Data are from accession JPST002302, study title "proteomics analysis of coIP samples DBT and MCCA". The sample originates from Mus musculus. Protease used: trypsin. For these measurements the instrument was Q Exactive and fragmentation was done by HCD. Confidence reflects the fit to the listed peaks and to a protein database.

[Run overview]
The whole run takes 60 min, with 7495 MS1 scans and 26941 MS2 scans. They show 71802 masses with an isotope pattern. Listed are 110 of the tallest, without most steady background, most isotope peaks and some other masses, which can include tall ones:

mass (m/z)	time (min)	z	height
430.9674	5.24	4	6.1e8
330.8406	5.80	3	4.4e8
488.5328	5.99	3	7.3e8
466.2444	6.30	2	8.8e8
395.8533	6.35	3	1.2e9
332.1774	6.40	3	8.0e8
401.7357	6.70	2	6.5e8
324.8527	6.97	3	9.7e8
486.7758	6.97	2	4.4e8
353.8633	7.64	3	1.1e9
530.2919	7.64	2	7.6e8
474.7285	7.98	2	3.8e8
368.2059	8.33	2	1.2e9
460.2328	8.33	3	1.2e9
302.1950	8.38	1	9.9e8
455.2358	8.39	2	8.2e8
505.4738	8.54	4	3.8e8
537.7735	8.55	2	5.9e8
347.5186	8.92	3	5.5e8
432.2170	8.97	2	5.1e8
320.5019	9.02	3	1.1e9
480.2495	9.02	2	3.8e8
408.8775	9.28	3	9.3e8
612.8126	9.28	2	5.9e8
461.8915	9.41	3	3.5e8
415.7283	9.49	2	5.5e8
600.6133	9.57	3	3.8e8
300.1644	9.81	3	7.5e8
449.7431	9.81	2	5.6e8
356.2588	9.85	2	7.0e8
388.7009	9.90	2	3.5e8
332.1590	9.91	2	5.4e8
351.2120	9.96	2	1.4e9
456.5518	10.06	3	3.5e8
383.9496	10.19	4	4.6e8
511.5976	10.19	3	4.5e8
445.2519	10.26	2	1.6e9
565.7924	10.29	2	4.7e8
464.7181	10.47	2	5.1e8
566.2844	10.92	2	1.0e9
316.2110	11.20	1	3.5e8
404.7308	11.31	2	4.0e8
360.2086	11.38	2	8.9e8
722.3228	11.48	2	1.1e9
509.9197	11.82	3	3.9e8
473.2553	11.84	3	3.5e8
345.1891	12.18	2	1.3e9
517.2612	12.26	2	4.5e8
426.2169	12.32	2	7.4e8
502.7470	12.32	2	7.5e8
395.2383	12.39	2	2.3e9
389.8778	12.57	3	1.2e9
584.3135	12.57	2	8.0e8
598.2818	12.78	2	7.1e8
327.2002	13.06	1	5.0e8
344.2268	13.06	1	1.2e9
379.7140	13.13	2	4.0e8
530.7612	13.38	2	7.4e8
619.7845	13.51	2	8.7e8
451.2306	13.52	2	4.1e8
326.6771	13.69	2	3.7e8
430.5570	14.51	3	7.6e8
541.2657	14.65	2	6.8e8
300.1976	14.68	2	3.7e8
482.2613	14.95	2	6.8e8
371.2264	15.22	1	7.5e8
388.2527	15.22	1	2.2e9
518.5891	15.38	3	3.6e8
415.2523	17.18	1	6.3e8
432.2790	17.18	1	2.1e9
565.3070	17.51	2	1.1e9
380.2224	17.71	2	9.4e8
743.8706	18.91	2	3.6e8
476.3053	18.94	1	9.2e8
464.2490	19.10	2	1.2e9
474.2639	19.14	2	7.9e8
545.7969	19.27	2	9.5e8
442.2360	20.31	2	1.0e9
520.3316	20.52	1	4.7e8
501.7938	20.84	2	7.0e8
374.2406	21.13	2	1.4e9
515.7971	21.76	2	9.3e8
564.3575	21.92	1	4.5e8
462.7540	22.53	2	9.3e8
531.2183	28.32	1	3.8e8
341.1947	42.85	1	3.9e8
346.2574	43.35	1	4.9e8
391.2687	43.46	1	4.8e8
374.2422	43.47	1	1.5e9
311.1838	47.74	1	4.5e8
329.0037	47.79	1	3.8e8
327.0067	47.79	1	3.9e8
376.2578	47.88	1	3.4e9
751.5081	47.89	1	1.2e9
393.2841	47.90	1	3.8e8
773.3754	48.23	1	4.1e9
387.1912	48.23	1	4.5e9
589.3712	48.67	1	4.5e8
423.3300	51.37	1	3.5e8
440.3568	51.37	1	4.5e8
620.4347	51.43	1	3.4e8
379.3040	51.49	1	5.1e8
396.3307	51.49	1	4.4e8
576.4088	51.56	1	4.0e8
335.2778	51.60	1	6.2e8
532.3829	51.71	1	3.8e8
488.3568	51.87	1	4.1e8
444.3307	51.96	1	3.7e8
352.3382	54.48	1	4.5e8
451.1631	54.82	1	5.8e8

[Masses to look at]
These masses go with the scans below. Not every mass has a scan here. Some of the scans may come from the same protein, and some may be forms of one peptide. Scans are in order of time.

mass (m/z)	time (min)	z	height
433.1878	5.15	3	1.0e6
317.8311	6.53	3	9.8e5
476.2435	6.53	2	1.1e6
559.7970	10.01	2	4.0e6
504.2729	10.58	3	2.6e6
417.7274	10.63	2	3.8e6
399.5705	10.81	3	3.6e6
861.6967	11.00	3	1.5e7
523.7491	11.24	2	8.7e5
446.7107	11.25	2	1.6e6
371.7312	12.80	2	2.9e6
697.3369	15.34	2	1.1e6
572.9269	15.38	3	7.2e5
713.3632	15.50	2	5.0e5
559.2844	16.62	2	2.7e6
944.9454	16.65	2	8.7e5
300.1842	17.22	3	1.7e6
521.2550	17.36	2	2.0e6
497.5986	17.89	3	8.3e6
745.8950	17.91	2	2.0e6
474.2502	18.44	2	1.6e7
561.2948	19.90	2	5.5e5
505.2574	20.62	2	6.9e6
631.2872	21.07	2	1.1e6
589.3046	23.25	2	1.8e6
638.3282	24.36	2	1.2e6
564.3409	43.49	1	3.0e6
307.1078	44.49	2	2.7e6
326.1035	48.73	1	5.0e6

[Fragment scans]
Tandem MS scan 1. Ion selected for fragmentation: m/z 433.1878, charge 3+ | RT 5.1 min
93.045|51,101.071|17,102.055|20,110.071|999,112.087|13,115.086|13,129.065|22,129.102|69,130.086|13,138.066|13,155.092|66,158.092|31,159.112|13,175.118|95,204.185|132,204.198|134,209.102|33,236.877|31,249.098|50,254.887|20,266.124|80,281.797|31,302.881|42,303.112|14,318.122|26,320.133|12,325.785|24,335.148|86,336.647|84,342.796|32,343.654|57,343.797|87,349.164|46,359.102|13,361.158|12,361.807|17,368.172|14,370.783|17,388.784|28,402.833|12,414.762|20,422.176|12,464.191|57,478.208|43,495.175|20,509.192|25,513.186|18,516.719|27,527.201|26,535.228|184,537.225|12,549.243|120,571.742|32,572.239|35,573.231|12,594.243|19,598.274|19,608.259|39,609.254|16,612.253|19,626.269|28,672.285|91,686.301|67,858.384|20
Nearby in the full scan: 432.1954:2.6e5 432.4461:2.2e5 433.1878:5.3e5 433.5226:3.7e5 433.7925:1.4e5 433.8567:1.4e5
Proposed peptide: HQC[+71.0371]SVHAEC[+57.0215]R (confidence 0.90)
From: Nidogen-1 (Nid1, P10493)
Annotation: [(101.071, "immonium Q"), (102.055, "immonium E"), (110.071, "immonium H"), (112.087, "immonium R-NH3"), (158.092, "y1-NH3"), (175.118, "y1"), (209.102, "int(HA)"), (249.098, "b2-NH3"), (266.124, "b2"), (303.112, "int(QC[+71.0371])"), (318.122, "y2-NH3"), (335.148, "y2"), (336.647, "y5(2+)"), (464.191, "y3"), (509.192, "b4-H2O"), (516.719, "y8(2+)"), (527.201, "b4"), (535.228, "y4"), (571.742, "y9-H2O(2+)"), (572.239, "y9-NH3(2+)"), (598.274, "a5"), (608.259, "b5-H2O"), (626.269, "b5"), (672.285, "y5"), (858.384, "y7")]

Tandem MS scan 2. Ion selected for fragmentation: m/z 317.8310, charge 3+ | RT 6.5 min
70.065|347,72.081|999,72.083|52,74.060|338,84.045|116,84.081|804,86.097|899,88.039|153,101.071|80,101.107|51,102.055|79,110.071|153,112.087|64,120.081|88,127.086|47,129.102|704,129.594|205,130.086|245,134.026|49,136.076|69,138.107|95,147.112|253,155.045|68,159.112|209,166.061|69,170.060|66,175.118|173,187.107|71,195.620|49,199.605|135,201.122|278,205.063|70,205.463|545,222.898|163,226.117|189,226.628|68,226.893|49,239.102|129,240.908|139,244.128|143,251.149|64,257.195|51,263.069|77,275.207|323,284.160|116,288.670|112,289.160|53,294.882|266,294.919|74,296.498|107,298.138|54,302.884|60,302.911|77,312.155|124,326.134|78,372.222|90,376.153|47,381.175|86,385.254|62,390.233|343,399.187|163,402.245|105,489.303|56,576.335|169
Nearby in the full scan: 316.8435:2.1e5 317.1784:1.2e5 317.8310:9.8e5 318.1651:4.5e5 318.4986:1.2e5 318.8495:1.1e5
Proposed peptide: M[+15.9949]DLSVDKK (confidence 0.99)
From: Trinucleotide repeat-containing gene 6B protein (Tnrc6b, Q8BKI2)
Annotation: [(72.081, "immonium V"), (74.060, "y1(2+)"), (84.081, "immonium K-NH3"), (86.097, "immonium L/I"), (88.039, "immonium D"), (101.107, "immonium K"), (129.102, "y1-H2O"), (129.594, "y2-NH3(2+)"), (130.086, "y1-NH3"), (138.107, "y2(2+)"), (147.112, "y1"), (187.107, "y3-NH3(2+)"), (195.620, "y3(2+)"), (257.195, "y2-H2O"), (263.069, "b2"), (275.207, "y2"), (288.670, "y5(2+)"), (296.498, "p-CH4SO(3+)"), (312.155, "p-NH3(3+)"), (372.222, "y3-H2O"), (376.153, "b3"), (390.233, "y3"), (399.187, "b4-CH4SO"), (489.303, "y4"), (576.335, "y5")]

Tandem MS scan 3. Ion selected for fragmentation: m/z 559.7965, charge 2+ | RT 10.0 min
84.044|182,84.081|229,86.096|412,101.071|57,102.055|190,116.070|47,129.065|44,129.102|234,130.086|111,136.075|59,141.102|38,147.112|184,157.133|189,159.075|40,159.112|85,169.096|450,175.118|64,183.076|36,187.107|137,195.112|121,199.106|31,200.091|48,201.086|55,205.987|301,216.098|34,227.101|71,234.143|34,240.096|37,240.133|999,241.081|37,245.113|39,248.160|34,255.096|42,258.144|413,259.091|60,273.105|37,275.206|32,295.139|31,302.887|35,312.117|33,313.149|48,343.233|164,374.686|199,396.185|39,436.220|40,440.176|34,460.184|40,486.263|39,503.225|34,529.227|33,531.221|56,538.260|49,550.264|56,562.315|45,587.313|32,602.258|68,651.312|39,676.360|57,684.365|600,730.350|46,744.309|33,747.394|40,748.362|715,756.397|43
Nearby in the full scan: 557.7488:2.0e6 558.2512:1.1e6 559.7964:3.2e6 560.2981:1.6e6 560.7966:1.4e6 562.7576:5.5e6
Proposed peptide: VSAIPTNM[+15.9949]AAK (confidence 0.99)
From: Zinc finger RNA-binding protein (Zfr, O88532)
Annotation: [(84.081, "immonium K-NH3"), (86.096, "immonium L/I"), (129.102, "y1-H2O"), (130.086, "y1-NH3"), (147.112, "y1"), (159.075, "int(SA)"), (159.112, "a2"), (169.096, "b2-H2O"), (187.107, "b2"), (199.106, "int(PT)"), (216.098, "int(TN)"), (240.133, "b3-H2O"), (258.144, "b3"), (295.139, "int(PTN-H2O)"), (313.149, "int(PTN)"), (374.686, "y7(2+)"), (436.220, "y4"), (460.184, "int(PTNM[+15.9949])"), (486.263, "y5-CH4SO"), (531.221, "int(PTNM[+15.9949]A)"), (550.264, "y5"), (587.313, "y6-CH4SO"), (602.258, "int(PTNM[+15.9949]AA)"), (651.312, "y6"), (684.365, "y7-CH4SO"), (730.350, "y7-H2O"), (748.362, "y7")]

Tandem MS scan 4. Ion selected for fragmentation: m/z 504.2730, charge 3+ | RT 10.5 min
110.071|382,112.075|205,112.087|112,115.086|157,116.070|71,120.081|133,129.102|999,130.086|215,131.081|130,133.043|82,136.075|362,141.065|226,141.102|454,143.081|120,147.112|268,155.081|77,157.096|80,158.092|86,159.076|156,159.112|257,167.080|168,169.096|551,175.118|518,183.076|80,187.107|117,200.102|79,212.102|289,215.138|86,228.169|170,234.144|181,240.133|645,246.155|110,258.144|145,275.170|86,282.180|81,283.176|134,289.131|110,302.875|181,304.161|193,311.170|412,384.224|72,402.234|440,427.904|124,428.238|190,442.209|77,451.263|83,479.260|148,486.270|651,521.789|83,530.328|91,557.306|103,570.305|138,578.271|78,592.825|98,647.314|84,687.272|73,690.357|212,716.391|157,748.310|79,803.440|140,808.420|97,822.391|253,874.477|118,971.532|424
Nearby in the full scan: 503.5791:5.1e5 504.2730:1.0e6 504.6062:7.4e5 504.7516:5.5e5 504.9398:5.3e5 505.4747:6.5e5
Proposed peptide: ASAPAAAPALC[+57.0215]KPASK (confidence 0.99)
From: Trinucleotide repeat-containing gene 6C protein (Tnrc6c, Q3UHC0)
Annotation: [(129.102, "y1-H2O"), (130.086, "y1-NH3"), (131.081, "a2"), (133.043, "immonium C(cam)"), (141.065, "b2-H2O"), (147.112, "y1"), (159.076, "b2"), (212.102, "b3-H2O"), (234.144, "y2"), (240.133, "int(APA)"), (282.180, "int(PAL)"), (311.170, "int(APAA)"), (384.224, "y4-H2O"), (402.234, "y4"), (427.904, "y13(3+)"), (428.238, "y13(3+) M+1"), (442.209, "int(PALC[+57.0215])"), (479.260, "int(PAAAPA)"), (486.270, "y9(2+)"), (521.789, "y10(2+)"), (530.328, "y5"), (557.306, "y11(2+)"), (570.305, "int(PALC[+57.0215]K)"), (592.825, "y12(2+)"), (690.357, "y6"), (803.440, "y7"), (874.477, "y8"), (971.532, "y9")]

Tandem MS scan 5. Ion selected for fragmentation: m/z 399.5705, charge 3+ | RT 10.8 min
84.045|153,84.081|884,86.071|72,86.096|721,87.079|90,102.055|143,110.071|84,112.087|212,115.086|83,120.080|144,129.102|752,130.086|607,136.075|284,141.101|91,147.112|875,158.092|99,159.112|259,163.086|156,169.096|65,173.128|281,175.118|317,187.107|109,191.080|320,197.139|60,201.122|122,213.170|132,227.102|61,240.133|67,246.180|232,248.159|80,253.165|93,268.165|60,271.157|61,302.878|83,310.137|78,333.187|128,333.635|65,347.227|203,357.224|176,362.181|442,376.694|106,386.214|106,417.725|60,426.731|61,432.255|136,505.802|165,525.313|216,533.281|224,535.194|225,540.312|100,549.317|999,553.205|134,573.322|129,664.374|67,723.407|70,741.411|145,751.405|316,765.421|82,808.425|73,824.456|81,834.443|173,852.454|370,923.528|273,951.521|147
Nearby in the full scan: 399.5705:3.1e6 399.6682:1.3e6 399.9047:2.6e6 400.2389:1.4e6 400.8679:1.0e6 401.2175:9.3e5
Proposed peptide: VSIRPAPETVK (confidence 0.99)
From: Complement C3 (C3, Q2UVX4, Bos taurus), a common contaminant
Annotation: [(84.045, "immonium E-H2O"), (84.081, "immonium K-NH3"), (86.096, "immonium L/I"), (102.055, "immonium E"), (112.087, "immonium R-NH3"), (129.102, "y1-H2O"), (130.086, "y1-NH3"), (147.112, "y1"), (159.112, "a2"), (169.096, "b2-H2O"), (187.107, "b2"), (246.180, "y2"), (347.227, "y3"), (357.224, "int(SIR)"), (505.802, "y9(2+)"), (540.312, "y10-H2O(2+)"), (549.317, "y10(2+)"), (573.322, "y5"), (723.407, "y7-H2O"), (741.411, "y7"), (923.528, "a9"), (951.521, "b9")]

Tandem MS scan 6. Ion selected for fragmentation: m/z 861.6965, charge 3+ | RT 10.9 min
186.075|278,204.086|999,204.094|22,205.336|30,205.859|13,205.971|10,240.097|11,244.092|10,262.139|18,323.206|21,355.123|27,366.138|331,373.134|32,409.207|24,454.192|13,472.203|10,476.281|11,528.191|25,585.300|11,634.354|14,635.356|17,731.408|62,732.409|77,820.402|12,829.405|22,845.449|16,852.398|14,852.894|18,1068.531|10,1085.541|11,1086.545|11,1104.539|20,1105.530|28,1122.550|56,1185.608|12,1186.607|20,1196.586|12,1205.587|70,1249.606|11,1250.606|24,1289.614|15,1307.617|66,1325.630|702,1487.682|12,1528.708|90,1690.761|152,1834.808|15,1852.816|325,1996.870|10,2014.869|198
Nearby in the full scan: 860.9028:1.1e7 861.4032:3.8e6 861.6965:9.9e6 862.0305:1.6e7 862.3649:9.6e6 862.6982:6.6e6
Proposed peptide: unassigned

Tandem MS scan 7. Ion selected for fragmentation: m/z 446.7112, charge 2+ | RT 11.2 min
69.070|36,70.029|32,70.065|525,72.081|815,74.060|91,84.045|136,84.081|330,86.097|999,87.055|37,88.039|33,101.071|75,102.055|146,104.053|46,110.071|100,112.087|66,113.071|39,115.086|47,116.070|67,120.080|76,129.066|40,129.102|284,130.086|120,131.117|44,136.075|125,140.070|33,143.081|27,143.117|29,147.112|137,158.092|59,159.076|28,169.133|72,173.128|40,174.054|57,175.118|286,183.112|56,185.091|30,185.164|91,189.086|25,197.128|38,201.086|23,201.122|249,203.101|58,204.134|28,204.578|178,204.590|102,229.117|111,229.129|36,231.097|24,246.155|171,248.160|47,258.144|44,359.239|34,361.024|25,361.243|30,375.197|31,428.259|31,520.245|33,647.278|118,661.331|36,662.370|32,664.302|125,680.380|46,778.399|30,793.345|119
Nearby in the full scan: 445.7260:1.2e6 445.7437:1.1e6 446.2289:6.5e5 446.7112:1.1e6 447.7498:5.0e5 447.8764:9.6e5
Proposed peptide: VEW[+31.9898]AEAR (confidence 0.90)
From: Carnitine O-palmitoyltransferase 1, muscle isoform (Cpt1b, Q924X2)
Annotation: [(72.081, "immonium V"), (84.045, "immonium E-H2O"), (102.055, "immonium E"), (112.087, "immonium R-NH3"), (158.092, "y1-NH3"), (175.118, "y1"), (201.122, "a2"), (229.117, "b2"), (229.129, "y2-NH3"), (246.155, "y2"), (375.197, "y3"), (664.302, "y5"), (793.345, "y6")]

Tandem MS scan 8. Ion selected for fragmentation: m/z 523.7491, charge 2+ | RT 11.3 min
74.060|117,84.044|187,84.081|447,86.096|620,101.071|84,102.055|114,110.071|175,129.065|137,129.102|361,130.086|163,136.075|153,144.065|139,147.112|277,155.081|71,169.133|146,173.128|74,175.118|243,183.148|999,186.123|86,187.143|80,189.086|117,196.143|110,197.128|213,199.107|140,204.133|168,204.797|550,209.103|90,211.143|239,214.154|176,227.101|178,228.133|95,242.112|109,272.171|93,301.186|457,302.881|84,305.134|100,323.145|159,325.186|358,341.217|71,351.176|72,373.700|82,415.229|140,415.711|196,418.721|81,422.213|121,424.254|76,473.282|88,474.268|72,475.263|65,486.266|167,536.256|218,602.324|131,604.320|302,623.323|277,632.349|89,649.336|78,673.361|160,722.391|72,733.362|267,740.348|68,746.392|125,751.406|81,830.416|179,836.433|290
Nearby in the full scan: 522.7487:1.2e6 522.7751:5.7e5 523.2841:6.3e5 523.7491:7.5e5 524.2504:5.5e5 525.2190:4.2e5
Proposed peptide: DTPEMVQAR (confidence 0.90)
From: Nebulin-related-anchoring protein (Nrap, Q80XB4)
Annotation: [(74.060, "immonium T"), (84.044, "immonium E-H2O"), (101.071, "immonium Q"), (102.055, "immonium E"), (175.118, "y1"), (189.086, "a2"), (415.711, "y7(2+)"), (473.282, "y4"), (604.320, "y5"), (733.362, "y6"), (830.416, "y7")]

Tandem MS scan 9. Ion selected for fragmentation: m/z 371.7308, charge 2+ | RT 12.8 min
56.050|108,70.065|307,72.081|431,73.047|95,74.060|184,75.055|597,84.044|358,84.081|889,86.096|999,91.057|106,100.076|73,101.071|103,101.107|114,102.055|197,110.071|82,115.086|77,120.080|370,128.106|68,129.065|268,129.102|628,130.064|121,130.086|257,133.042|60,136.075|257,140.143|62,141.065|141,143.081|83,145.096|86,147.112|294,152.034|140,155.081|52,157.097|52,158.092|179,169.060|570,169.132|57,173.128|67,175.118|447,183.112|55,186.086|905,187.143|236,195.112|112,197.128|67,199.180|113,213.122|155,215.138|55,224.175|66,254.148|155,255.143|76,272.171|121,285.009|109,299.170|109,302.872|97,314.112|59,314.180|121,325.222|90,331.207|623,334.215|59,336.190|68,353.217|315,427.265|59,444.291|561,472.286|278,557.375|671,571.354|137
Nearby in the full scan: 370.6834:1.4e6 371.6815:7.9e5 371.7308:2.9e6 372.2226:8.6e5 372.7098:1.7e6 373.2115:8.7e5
Proposed peptide: GQLIGVR (confidence 0.90)
From: Nebulin-related-anchoring protein (Nrap, Q80XB4)
Annotation: [(72.081, "immonium V"), (84.044, "immonium Q-NH3"), (86.096, "immonium L/I"), (101.071, "immonium Q"), (158.092, "a2"), (169.060, "b2-NH3"), (175.118, "y1"), (186.086, "b2"), (299.170, "b3"), (314.180, "y3-NH3"), (331.207, "y3"), (427.265, "y4-NH3"), (444.291, "y4"), (557.375, "y5")]

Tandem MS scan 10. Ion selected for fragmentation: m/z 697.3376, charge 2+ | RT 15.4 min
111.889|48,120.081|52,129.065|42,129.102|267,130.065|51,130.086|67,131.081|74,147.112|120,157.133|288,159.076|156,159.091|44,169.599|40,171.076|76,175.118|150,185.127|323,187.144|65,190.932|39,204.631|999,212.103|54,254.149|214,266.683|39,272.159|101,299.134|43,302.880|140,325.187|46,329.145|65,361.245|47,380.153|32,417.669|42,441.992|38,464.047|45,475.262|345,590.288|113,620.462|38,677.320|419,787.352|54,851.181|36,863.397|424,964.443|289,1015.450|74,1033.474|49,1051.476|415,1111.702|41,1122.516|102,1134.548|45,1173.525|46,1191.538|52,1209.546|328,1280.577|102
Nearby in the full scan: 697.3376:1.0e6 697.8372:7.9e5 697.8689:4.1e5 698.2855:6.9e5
Proposed peptide: IASASTWSDGGSVR (confidence 0.99)
From: Trinucleotide repeat-containing gene 6B protein (Tnrc6b, Q8BKI2)
Annotation: [(131.081, "int(AS-CO)"), (157.133, "a2"), (159.076, "int(AS)"), (159.091, "immonium W"), (175.118, "y1"), (185.127, "b2"), (254.149, "b3-H2O"), (272.159, "b3"), (325.187, "b4-H2O"), (475.262, "y5"), (590.288, "y6"), (677.320, "y7"), (863.397, "y8"), (964.443, "y9"), (1015.450, "b11-H2O"), (1051.476, "y10"), (1122.516, "y11"), (1191.538, "y12-H2O"), (1209.546, "y12"), (1280.577, "y13")]

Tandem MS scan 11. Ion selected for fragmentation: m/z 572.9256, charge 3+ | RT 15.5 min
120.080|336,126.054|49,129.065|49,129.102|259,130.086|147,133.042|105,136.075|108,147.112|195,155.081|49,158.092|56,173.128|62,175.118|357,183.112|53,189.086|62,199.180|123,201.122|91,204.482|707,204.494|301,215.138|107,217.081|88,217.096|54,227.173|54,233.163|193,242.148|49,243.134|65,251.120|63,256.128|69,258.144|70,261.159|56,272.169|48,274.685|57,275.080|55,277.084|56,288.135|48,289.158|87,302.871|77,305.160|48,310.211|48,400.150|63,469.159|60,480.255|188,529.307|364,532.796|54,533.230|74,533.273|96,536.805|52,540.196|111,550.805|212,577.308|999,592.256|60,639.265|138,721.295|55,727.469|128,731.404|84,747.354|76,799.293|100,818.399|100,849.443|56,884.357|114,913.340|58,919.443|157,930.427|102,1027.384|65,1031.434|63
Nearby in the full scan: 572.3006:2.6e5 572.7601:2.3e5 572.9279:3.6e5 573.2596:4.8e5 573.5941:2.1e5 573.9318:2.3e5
Proposed peptide: C[+57.0215]GNHAVC[+57.0215]NNLPGTFR (confidence 0.99)
From: Nidogen-1 (Nid1, P10493)
Annotation: [(120.080, "immonium F"), (133.042, "a1"), (158.092, "y1-NH3"), (175.118, "y1"), (256.128, "int(PGT)"), (289.158, "y5(2+)"), (305.160, "y2-NH3"), (400.150, "b7(2+)"), (469.159, "b4"), (480.255, "y4"), (540.196, "b5"), (577.308, "y5"), (639.265, "b6"), (799.293, "b7"), (913.340, "b8"), (1027.384, "b9")]

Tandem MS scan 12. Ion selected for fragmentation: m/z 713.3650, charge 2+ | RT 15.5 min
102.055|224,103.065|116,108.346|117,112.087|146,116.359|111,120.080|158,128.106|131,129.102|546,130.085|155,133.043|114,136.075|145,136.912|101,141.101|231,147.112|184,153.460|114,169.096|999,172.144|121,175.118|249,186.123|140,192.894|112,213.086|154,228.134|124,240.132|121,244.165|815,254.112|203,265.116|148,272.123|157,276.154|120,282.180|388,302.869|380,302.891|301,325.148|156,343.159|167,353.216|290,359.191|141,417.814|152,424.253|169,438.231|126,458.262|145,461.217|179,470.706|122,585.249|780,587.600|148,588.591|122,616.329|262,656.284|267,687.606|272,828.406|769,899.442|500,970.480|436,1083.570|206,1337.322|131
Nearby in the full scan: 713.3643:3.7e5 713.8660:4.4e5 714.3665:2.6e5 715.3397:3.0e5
Proposed peptide: SSPALAAPDASVDPK (confidence 0.99)
From: AT-rich interaction domain 1B (Arid1b, A0A338P6U8)
Annotation: [(129.102, "y1-H2O"), (130.085, "y1-NH3"), (147.112, "y1"), (240.132, "int(AAP)"), (244.165, "y2"), (254.112, "b3-H2O"), (272.123, "b3"), (282.180, "int(PAL)"), (325.148, "b4-H2O"), (343.159, "b4"), (353.216, "int(PALA)"), (359.191, "y3"), (424.253, "int(PALAA)"), (438.231, "b5-H2O"), (458.262, "y4"), (585.249, "int(PDASVD)"), (616.329, "y6"), (828.406, "y8"), (899.442, "y9"), (970.480, "y10"), (1083.570, "y11")]

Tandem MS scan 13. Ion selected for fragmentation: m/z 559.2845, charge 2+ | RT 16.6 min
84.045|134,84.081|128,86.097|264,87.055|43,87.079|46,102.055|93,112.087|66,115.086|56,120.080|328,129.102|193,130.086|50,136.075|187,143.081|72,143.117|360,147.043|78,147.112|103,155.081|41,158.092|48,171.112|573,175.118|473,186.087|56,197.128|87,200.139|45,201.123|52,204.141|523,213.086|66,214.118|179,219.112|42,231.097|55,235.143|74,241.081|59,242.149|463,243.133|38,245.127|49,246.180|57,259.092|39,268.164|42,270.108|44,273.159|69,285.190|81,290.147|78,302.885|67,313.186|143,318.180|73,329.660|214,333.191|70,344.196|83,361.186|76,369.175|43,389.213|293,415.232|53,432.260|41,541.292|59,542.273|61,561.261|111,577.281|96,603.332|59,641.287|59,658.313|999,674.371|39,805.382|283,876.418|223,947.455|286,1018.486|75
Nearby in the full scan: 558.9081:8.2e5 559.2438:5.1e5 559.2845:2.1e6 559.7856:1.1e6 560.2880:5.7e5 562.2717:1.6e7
Proposed peptide: VAAAFPGDVDR (confidence 0.99)
From: Glycogen phosphorylase, muscle form (Pygm, Q9WUB3)
Annotation: [(112.087, "immonium R-NH3"), (115.086, "int(AA-CO)"), (120.080, "immonium F"), (143.081, "int(AA)"), (143.117, "a2"), (155.081, "int(PG)"), (158.092, "y1-NH3"), (171.112, "b2"), (175.118, "y1"), (214.118, "int(AAA)"), (219.112, "int(AF)"), (242.149, "b3"), (245.127, "int(FP)"), (270.108, "int(PGD)"), (285.190, "a4"), (290.147, "y2"), (313.186, "b4"), (329.660, "y6(2+)"), (361.186, "int(AAAF)"), (369.175, "int(PGDV)"), (389.213, "y3"), (561.261, "y5"), (641.287, "y6-NH3"), (658.313, "y6"), (805.382, "y7"), (876.418, "y8"), (947.455, "y9"), (1018.486, "y10")]

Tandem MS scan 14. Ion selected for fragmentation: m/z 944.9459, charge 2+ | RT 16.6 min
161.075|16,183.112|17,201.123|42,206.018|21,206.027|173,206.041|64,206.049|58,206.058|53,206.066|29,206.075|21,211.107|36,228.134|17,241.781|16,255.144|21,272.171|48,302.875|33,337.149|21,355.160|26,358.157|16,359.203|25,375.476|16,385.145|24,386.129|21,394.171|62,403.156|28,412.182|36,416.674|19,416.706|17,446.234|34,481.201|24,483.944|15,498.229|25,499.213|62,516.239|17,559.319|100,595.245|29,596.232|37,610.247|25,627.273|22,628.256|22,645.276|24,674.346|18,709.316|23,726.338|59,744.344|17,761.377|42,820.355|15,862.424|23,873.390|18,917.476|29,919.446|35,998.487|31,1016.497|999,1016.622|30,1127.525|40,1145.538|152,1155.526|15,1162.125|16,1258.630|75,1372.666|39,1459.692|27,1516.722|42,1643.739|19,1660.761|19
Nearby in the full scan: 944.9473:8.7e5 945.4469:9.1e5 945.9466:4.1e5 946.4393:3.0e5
Proposed peptide: EVGSGSNLEPGTSDLSSPR (confidence 0.99)
From: Protein phosphatase 1 regulatory subunit 3A (Ppp1r3a, Q99MR9)
Annotation: [(201.123, "a2"), (211.107, "b2-H2O"), (228.134, "int(NL)"), (255.144, "y2-NH3"), (272.171, "y2"), (355.160, "b4-H2O"), (359.203, "y3"), (412.182, "b5-H2O"), (446.234, "y4"), (499.213, "b6-H2O"), (559.319, "y5"), (674.346, "y6"), (726.338, "b8-H2O"), (744.344, "b8"), (761.377, "y7"), (862.424, "y8"), (873.390, "b9"), (919.446, "y9"), (998.487, "y10-H2O"), (1016.497, "y10"), (1127.525, "y11-H2O"), (1145.538, "y11"), (1258.630, "y12"), (1372.666, "y13"), (1459.692, "y14"), (1516.722, "y15"), (1643.739, "y17-NH3"), (1660.761, "y17")]

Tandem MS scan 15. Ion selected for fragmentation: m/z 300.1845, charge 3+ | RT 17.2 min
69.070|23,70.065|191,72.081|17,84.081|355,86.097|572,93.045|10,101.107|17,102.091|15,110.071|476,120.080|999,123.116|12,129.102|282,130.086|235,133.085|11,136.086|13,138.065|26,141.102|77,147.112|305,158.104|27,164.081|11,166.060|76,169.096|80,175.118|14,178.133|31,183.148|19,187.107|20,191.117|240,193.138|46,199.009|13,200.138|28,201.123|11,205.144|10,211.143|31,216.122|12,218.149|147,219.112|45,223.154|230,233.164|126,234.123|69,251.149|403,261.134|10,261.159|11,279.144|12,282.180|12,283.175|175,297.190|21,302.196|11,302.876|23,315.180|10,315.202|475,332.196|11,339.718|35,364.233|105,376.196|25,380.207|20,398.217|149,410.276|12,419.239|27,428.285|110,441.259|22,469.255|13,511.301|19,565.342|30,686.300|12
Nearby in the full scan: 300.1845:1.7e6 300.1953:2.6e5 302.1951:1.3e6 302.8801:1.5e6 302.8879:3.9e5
Proposed peptide: AFLHIPAK isolated at M+2 (confidence 0.99)
From: Nidogen-1 (Nid1, P10493)
Annotation: [(70.065, "immonium P"), (84.081, "immonium K-NH3"), (86.097, "immonium L/I"), (101.107, "immonium K"), (110.071, "immonium H"), (120.080, "immonium F"), (129.102, "y1-H2O"), (130.086, "y1-NH3"), (141.102, "int(PA-CO)"), (147.112, "y1"), (158.104, "y3(2+)"), (169.096, "int(PA)"), (183.148, "int(IP-CO)"), (191.117, "a2"), (200.138, "y2-H2O"), (201.123, "y2-NH3"), (211.143, "int(IP)"), (218.149, "y2"), (219.112, "b2"), (223.154, "int(LH-CO)"), (233.164, "int(FL-CO)"), (251.149, "int(LH)"), (261.159, "int(FL)"), (282.180, "int(IPA)"), (283.175, "y5(2+)"), (297.190, "y3-H2O"), (315.202, "y3"), (332.196, "b3"), (339.718, "y6(2+)"), (364.233, "int(LHI)"), (398.217, "int(FLH)"), (410.276, "y4-H2O"), (419.239, "int(HIPA)"), (428.285, "y4"), (441.259, "a4"), (469.255, "b4"), (511.301, "int(FLHI)"), (565.342, "y5")]

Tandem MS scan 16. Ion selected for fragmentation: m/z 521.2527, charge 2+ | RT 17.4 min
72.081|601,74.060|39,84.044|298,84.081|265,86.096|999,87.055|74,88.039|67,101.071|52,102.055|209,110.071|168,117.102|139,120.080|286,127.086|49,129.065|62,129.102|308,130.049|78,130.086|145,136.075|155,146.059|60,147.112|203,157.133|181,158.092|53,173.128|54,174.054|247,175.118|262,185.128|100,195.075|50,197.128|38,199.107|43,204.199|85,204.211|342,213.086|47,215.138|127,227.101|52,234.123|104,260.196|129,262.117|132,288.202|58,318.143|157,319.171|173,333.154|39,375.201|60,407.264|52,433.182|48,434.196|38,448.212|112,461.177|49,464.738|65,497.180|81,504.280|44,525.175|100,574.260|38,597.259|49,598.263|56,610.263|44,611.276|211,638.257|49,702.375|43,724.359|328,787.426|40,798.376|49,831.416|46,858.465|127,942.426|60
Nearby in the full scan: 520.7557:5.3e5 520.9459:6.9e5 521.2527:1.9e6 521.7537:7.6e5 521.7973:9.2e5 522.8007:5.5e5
Proposed peptide: VW[+31.9898]LYEGSR (confidence 0.90)
From: Carnitine O-palmitoyltransferase 1, muscle isoform (Cpt1b, Q924X2)
Annotation: [(72.081, "immonium V"), (84.044, "immonium E-H2O"), (86.096, "immonium L/I"), (102.055, "immonium E"), (136.075, "immonium Y"), (158.092, "y1-NH3"), (175.118, "y1"), (318.143, "b2"), (319.171, "y3"), (448.212, "y4"), (611.276, "y5"), (724.359, "y6"), (942.426, "y7")]

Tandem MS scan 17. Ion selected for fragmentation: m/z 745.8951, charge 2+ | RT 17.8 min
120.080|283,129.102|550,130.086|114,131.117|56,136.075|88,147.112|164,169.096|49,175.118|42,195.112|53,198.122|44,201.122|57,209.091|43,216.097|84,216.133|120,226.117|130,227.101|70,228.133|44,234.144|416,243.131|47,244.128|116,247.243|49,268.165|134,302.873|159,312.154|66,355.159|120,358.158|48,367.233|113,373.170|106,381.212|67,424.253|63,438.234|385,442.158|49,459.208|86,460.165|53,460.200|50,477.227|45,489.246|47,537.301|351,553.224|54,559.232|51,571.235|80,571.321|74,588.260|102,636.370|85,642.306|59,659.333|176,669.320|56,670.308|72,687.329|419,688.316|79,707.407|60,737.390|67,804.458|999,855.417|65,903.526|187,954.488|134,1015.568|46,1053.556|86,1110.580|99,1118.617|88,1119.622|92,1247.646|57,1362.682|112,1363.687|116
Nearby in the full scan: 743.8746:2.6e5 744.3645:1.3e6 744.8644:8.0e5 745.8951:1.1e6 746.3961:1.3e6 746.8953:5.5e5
Proposed peptide: KDESQVPAVVGFSK (confidence 0.99)
From: Nidogen-1 (Nid1, P10493)
Annotation: [(120.080, "immonium F"), (129.102, "y1-H2O"), (130.086, "y1-NH3"), (147.112, "y1"), (169.096, "int(PA)"), (216.097, "int(SQ)"), (216.133, "a2"), (226.117, "b2-H2O"), (227.101, "b2-NH3"), (228.133, "int(QV)"), (234.144, "y2"), (244.128, "b2"), (268.165, "int(VPA)"), (355.159, "b3-H2O"), (367.233, "int(VPAV)"), (373.170, "b3"), (381.212, "y3"), (424.253, "int(PAVVG)"), (438.234, "y4"), (460.165, "int(DESQ)"), (460.200, "b4"), (537.301, "y5"), (571.235, "b5-NH3"), (571.321, "int(PAVVGF)"), (588.260, "b5"), (636.370, "y6"), (659.333, "a6"), (669.320, "b6-H2O"), (670.308, "b6-NH3"), (687.329, "b6"), (707.407, "y7"), (804.458, "y8"), (855.417, "b8"), (903.526, "y9"), (954.488, "b9"), (1053.556, "b10"), (1110.580, "b11"), (1118.617, "y11"), (1119.622, "y11 M+1"), (1247.646, "y12"), (1362.682, "y13"), (1363.687, "y13 M+1")]

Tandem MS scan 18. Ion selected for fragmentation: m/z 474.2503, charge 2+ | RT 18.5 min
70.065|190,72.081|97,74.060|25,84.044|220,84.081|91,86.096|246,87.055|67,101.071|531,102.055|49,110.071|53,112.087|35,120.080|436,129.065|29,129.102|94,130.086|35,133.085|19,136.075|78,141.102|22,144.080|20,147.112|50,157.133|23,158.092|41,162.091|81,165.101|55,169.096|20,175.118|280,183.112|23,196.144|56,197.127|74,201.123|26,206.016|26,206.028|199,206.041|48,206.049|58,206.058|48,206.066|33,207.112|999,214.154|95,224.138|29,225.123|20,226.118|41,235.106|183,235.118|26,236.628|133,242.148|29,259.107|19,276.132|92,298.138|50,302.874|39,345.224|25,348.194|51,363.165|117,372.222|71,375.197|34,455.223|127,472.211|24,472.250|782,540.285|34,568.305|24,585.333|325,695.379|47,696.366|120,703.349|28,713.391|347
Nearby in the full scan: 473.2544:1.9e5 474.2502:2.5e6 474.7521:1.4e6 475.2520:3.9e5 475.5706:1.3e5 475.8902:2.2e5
Proposed peptide: SFQLPAER (confidence 0.99)
From: Nidogen-1 (Nid1, P10493)
Annotation: [(70.065, "immonium P"), (84.044, "immonium E-H2O"), (86.096, "immonium L/I"), (101.071, "immonium Q"), (102.055, "immonium E"), (112.087, "immonium R-NH3"), (120.080, "immonium F"), (141.102, "int(PA-CO)"), (158.092, "y1-NH3"), (169.096, "int(PA)"), (175.118, "y1"), (207.112, "a2"), (214.154, "int(QL-CO)"), (235.106, "b2"), (236.628, "y4(2+)"), (242.148, "int(QL)"), (276.132, "int(FQ)"), (298.138, "int(PAE)"), (348.194, "y6-H2O(2+)"), (363.165, "b3"), (375.197, "y3"), (455.223, "y4-NH3"), (472.250, "y4"), (568.305, "y5-NH3"), (585.333, "y5"), (695.379, "y6-H2O"), (696.366, "y6-NH3"), (713.391, "y6")]

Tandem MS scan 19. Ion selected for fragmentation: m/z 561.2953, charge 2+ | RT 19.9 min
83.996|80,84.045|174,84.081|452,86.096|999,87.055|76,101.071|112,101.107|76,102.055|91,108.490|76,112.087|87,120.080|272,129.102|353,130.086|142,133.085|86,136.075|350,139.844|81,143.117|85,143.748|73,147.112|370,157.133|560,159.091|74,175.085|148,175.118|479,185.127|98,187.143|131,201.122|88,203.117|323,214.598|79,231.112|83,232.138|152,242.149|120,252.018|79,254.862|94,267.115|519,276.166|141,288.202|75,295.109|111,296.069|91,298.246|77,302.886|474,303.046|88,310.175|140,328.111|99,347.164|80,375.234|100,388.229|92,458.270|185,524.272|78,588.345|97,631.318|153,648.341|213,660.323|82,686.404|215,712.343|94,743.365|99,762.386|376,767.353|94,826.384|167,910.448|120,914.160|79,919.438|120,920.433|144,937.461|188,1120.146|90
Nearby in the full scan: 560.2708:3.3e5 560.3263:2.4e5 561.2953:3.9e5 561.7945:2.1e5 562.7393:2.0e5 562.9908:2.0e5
Proposed peptide: ALGLNEVDYK (confidence 0.85) / another sequence or form (confidence 0.15)
From: Unconventional myosin-VI (Myo6, Q64331)
Annotation: [(84.045, "immonium E-H2O"), (84.081, "immonium K-NH3"), (86.096, "immonium L/I"), (87.055, "immonium N"), (101.107, "immonium K"), (102.055, "immonium E"), (129.102, "y1-H2O"), (130.086, "y1-NH3"), (136.075, "immonium Y"), (147.112, "y1"), (157.133, "a2"), (185.127, "b2"), (242.149, "b3"), (310.175, "y2"), (524.272, "y4"), (767.353, "y6"), (920.433, "y8-NH3"), (937.461, "y8")]

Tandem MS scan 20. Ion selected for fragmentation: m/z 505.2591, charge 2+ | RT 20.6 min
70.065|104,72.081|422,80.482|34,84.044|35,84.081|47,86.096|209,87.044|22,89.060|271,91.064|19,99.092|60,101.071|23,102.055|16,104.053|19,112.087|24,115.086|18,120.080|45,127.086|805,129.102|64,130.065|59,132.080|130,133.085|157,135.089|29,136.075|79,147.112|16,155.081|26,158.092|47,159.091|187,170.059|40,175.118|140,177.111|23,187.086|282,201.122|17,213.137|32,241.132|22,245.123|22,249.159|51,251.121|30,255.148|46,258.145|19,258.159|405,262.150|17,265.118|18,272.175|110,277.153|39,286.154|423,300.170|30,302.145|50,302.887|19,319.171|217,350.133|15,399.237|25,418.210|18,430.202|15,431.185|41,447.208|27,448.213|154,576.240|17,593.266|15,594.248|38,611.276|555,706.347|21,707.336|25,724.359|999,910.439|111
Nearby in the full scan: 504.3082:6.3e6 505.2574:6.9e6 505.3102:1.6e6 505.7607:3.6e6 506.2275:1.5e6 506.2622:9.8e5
Against scan 16, the neutral mass is about 31.99 Da lighter. Recurring here: scan 16's y1, y3, y4, y5 and y6. Shifted by that mass: scan 16's b2 to 286.154, y7 to 910.439.
Proposed peptide: VWLYEGSR (confidence 0.99)
From: Carnitine O-palmitoyltransferase 1, muscle isoform (Cpt1b, Q924X2)
Annotation: [(72.081, "immonium V"), (84.044, "immonium E-H2O"), (86.096, "immonium L/I"), (102.055, "immonium E"), (112.087, "immonium R-NH3"), (136.075, "immonium Y"), (158.092, "y1-NH3"), (159.091, "immonium W"), (175.118, "y1"), (245.123, "y2-NH3"), (249.159, "int(LY-CO)"), (258.159, "a2"), (262.150, "y2"), (272.175, "int(WL-CO)"), (277.153, "int(LY)"), (286.154, "b2"), (300.170, "int(WL)"), (302.145, "y3-NH3"), (319.171, "y3"), (350.133, "int(YEG)"), (399.237, "b3"), (430.202, "y4-H2O"), (431.185, "y4-NH3"), (447.208, "y7-NH3(2+)"), (448.213, "y4"), (593.266, "y5-H2O"), (594.248, "y5-NH3"), (611.276, "y5"), (706.347, "y6-H2O"), (707.336, "y6-NH3"), (724.359, "y6"), (910.439, "y7")]

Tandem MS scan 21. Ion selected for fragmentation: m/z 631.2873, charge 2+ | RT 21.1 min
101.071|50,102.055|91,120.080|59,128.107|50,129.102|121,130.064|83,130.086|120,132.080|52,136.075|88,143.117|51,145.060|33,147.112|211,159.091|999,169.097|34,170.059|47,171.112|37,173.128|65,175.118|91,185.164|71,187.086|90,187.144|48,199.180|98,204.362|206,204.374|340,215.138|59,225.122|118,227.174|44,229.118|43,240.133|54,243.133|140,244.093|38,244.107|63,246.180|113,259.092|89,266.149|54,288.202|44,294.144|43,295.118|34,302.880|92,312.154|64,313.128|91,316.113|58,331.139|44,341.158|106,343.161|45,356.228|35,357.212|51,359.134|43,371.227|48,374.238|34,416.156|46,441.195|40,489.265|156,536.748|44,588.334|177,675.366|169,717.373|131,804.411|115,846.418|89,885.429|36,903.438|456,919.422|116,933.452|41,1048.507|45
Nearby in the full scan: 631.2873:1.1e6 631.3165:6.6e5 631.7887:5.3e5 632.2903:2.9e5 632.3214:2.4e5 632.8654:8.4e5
Proposed peptide: N[+0.9840]GWGEEVDQVK (confidence 0.98)
From: Trinucleotide repeat-containing gene 6B protein (Tnrc6b, Q8BKI2)
Annotation: [(101.071, "immonium Q"), (102.055, "immonium E"), (129.102, "y1-H2O"), (130.086, "y1-NH3"), (145.060, "a2"), (147.112, "y1"), (159.091, "immonium W"), (229.118, "int(EV)"), (244.093, "int(DQ)"), (244.107, "int(GW)"), (246.180, "y2"), (259.092, "int(EE)"), (316.113, "int(GEE)"), (331.139, "a3"), (343.161, "int(VDQ)"), (356.228, "y3-H2O"), (357.212, "y3-NH3"), (359.134, "b3"), (374.238, "y3"), (416.156, "b4"), (489.265, "y4"), (536.748, "y9-NH3(2+)"), (588.334, "y5"), (717.373, "y6"), (846.418, "y7"), (885.429, "y8-H2O"), (903.438, "y8")]

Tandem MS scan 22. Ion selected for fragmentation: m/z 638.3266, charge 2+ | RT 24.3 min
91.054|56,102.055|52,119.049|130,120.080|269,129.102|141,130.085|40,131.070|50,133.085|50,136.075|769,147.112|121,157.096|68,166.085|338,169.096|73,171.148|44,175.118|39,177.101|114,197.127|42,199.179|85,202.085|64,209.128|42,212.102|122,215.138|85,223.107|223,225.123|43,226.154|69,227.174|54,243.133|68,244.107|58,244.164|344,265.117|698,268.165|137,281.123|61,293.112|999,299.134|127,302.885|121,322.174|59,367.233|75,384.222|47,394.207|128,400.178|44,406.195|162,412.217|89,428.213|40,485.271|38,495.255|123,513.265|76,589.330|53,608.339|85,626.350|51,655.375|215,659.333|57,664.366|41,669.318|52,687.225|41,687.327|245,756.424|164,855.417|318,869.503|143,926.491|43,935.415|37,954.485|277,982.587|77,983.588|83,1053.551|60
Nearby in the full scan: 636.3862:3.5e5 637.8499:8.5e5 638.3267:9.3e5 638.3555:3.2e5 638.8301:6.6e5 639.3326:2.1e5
Compared with scan 17, the neutral mass is about 215.14 Da lighter. The peaks in common include that scan's b6, b8, b9 and b10. Shifted by that mass: that scan's y8 to 589.330 (y6 here).
Proposed peptide: KDESQVPAVVGF (confidence 0.70) / another sequence or form (confidence 0.30)
From: Nidogen-1 (Nid1, P10493), if the peptide is right
Annotation: [(102.055, "immonium E"), (120.080, "immonium F"), (166.085, "y1"), (223.107, "y2"), (268.165, "int(VPA)"), (322.174, "y3"), (367.233, "int(VPAV)"), (412.217, "int(SQVP)"), (428.213, "b8(2+)"), (589.330, "y6"), (659.333, "a6"), (669.318, "b6-H2O"), (687.327, "b6"), (855.417, "b8"), (926.491, "a9"), (954.485, "b9"), (1053.551, "b10")]

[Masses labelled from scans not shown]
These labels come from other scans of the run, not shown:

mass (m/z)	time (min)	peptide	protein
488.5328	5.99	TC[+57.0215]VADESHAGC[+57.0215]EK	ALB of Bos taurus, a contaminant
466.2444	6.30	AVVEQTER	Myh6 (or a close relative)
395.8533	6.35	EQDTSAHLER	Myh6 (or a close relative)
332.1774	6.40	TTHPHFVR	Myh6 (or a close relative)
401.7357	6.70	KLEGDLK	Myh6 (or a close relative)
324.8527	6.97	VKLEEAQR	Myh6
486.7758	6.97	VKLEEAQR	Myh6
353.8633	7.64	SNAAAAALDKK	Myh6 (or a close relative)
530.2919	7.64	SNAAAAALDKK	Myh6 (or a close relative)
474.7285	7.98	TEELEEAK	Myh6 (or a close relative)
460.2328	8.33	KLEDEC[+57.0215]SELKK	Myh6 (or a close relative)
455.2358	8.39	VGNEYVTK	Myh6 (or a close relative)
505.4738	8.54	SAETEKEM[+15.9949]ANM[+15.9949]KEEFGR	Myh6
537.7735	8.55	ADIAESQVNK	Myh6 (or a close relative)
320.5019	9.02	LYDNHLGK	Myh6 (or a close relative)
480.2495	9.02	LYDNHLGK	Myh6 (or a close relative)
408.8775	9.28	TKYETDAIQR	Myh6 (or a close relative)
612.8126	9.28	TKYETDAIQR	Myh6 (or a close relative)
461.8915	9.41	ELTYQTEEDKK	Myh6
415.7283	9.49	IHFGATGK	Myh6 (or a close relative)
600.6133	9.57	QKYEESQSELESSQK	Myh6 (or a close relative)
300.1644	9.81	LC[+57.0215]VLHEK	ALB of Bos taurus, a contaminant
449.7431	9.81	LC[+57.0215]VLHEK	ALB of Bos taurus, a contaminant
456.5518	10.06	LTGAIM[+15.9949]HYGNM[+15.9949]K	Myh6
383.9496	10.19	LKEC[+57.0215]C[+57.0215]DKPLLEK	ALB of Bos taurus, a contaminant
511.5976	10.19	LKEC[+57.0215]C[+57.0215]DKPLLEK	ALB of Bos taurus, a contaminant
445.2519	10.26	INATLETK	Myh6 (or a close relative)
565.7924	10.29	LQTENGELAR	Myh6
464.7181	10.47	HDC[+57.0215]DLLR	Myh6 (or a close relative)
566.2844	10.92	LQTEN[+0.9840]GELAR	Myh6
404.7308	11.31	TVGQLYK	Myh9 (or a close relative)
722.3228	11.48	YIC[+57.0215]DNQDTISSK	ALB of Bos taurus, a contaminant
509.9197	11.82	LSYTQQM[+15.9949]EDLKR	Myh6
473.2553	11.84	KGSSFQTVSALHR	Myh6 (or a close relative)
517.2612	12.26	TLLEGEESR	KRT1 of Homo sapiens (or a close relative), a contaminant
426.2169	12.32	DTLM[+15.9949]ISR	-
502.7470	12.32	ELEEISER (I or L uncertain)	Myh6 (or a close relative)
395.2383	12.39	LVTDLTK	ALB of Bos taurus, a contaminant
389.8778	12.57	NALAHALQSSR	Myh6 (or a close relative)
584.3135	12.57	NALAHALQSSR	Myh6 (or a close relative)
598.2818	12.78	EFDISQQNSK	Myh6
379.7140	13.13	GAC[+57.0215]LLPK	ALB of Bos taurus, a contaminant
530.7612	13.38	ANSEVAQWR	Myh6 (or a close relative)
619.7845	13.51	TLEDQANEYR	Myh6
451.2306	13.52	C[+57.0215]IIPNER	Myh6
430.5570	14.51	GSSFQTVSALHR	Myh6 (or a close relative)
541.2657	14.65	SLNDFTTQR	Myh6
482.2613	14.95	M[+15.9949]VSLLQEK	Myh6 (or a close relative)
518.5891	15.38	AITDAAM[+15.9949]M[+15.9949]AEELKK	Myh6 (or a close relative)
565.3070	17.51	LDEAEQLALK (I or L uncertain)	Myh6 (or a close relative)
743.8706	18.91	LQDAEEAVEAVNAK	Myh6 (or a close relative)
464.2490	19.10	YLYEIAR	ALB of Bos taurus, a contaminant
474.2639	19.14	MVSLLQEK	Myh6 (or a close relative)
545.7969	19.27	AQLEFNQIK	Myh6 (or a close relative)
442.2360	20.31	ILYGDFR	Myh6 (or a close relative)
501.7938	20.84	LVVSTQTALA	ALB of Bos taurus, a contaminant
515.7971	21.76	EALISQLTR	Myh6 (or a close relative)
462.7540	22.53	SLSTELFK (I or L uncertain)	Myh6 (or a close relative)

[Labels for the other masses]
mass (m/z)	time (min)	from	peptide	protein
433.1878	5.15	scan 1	HQC[+71.0371]SVHAEC[+57.0215]R	Nid1
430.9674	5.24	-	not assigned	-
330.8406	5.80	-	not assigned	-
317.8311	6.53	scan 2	M[+15.9949]DLSVDKK	Tnrc6b
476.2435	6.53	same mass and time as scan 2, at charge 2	M[+15.9949]DLSVDKK	Tnrc6b
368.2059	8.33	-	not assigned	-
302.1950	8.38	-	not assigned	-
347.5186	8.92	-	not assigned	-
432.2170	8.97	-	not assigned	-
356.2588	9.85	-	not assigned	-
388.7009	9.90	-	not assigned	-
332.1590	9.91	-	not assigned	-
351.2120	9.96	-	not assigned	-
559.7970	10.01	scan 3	VSAIPTNM[+15.9949]AAK	Zfr
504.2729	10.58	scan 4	ASAPAAAPALC[+57.0215]KPASK	Tnrc6c
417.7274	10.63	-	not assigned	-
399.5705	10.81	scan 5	VSIRPAPETVK	C3 of Bos taurus, a contaminant
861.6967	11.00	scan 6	not assigned	-
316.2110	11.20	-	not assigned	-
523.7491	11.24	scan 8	DTPEMVQAR	Nrap
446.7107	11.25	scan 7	VEW[+31.9898]AEAR	Cpt1b
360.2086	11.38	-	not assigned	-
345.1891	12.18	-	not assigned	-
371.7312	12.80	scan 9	GQLIGVR	Nrap
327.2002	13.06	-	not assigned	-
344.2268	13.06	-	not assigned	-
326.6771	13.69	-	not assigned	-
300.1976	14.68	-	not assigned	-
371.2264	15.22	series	likely a PEG-type polymer or detergent, one of a series 44.026 Da apart in neutral mass	-
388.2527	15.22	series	likely a PEG-type polymer or detergent, one of a series 44.026 Da apart in neutral mass	-
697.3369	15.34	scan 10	IASASTWSDGGSVR	Tnrc6b
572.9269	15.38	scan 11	C[+57.0215]GNHAVC[+57.0215]NNLPGTFR	Nid1
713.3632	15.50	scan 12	SSPALAAPDASVDPK	Arid1b
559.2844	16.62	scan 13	VAAAFPGDVDR	Pygm
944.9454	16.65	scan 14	EVGSGSNLEPGTSDLSSPR	Ppp1r3a
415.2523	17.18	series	likely a PEG-type polymer or detergent, one of a series 44.026 Da apart in neutral mass	-
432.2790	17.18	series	likely a PEG-type polymer or detergent, one of a series 44.026 Da apart in neutral mass	-
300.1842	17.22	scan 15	AFLHIPAK isolated at M+2	Nid1
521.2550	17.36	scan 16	VW[+31.9898]LYEGSR	Cpt1b
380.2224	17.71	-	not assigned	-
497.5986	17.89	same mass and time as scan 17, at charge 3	KDESQVPAVVGFSK	Nid1
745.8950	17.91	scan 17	KDESQVPAVVGFSK	Nid1
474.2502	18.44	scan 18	SFQLPAER	Nid1
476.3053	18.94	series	likely a PEG-type polymer or detergent, one of a series 44.026 Da apart in neutral mass	-
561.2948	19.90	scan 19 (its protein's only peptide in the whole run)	ALGLNEVDYK	Myo6 (rests on one peptide)
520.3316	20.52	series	likely a PEG-type polymer or detergent, one of a series 44.026 Da apart in neutral mass	-
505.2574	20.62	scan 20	VWLYEGSR	Cpt1b
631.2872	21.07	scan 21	N[+0.9840]GWGEEVDQVK	Tnrc6b
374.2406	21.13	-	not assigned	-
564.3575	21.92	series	likely a PEG-type polymer or detergent, one of a series 44.026 Da apart in neutral mass	-
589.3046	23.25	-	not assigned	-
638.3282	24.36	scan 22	KDESQVPAVVGF (uncertain)	Nid1, if the peptide is right
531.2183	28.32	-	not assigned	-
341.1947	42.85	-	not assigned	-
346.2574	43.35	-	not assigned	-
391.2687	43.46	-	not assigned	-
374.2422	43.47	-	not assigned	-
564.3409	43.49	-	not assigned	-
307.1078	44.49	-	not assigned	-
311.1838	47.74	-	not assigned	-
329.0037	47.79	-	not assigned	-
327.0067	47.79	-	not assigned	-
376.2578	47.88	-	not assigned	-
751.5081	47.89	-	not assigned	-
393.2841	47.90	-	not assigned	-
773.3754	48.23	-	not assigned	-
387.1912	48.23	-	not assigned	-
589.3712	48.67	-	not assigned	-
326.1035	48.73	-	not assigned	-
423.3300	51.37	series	likely a PEG-type polymer or detergent, one of a series 44.026 Da apart in neutral mass	-
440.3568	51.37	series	likely a PEG-type polymer or detergent, one of a series 44.026 Da apart in neutral mass	-
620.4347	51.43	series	likely a PEG-type polymer or detergent, one of a series 44.026 Da apart in neutral mass	-
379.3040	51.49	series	likely a PEG-type polymer or detergent, one of a series 44.026 Da apart in neutral mass	-
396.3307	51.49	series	likely a PEG-type polymer or detergent, one of a series 44.026 Da apart in neutral mass	-
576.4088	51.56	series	likely a PEG-type polymer or detergent, one of a series 44.026 Da apart in neutral mass	-
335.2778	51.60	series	likely a PEG-type polymer or detergent, one of a series 44.026 Da apart in neutral mass	-
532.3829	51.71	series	likely a PEG-type polymer or detergent, one of a series 44.026 Da apart in neutral mass	-
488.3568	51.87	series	likely a PEG-type polymer or detergent, one of a series 44.026 Da apart in neutral mass	-
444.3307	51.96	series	likely a PEG-type polymer or detergent, one of a series 44.026 Da apart in neutral mass	-
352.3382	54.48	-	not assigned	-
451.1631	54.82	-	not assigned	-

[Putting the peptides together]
- Scans 1, 11, 15, 17 and 18: 5 peptides of Nidogen-1 (Nid1, P10493). These scans cover residues 210-223, 350-357, 393-402, 719-733 and 969-976 of its 1245 residues. Scan 22 may belong here too.
- Scans 2, 10 and 21: 3 peptides of Trinucleotide repeat-containing gene 6B protein (Tnrc6b, Q8BKI2). These scans cover residues 784-794, 1117-1124 and 1609-1622 of its 1810 residues.
- Scans 7, 16 and 20: 2 peptides of Carnitine O-palmitoyltransferase 1, muscle isoform (Cpt1b, Q924X2). These scans cover residues 346-353 and 390-396 of its 772 residues.
- Scans 8 and 9: 2 peptides of Nebulin-related-anchoring protein (Nrap, Q80XB4). These scans cover residues 972-980 and 1314-1320 of its 1728 residues.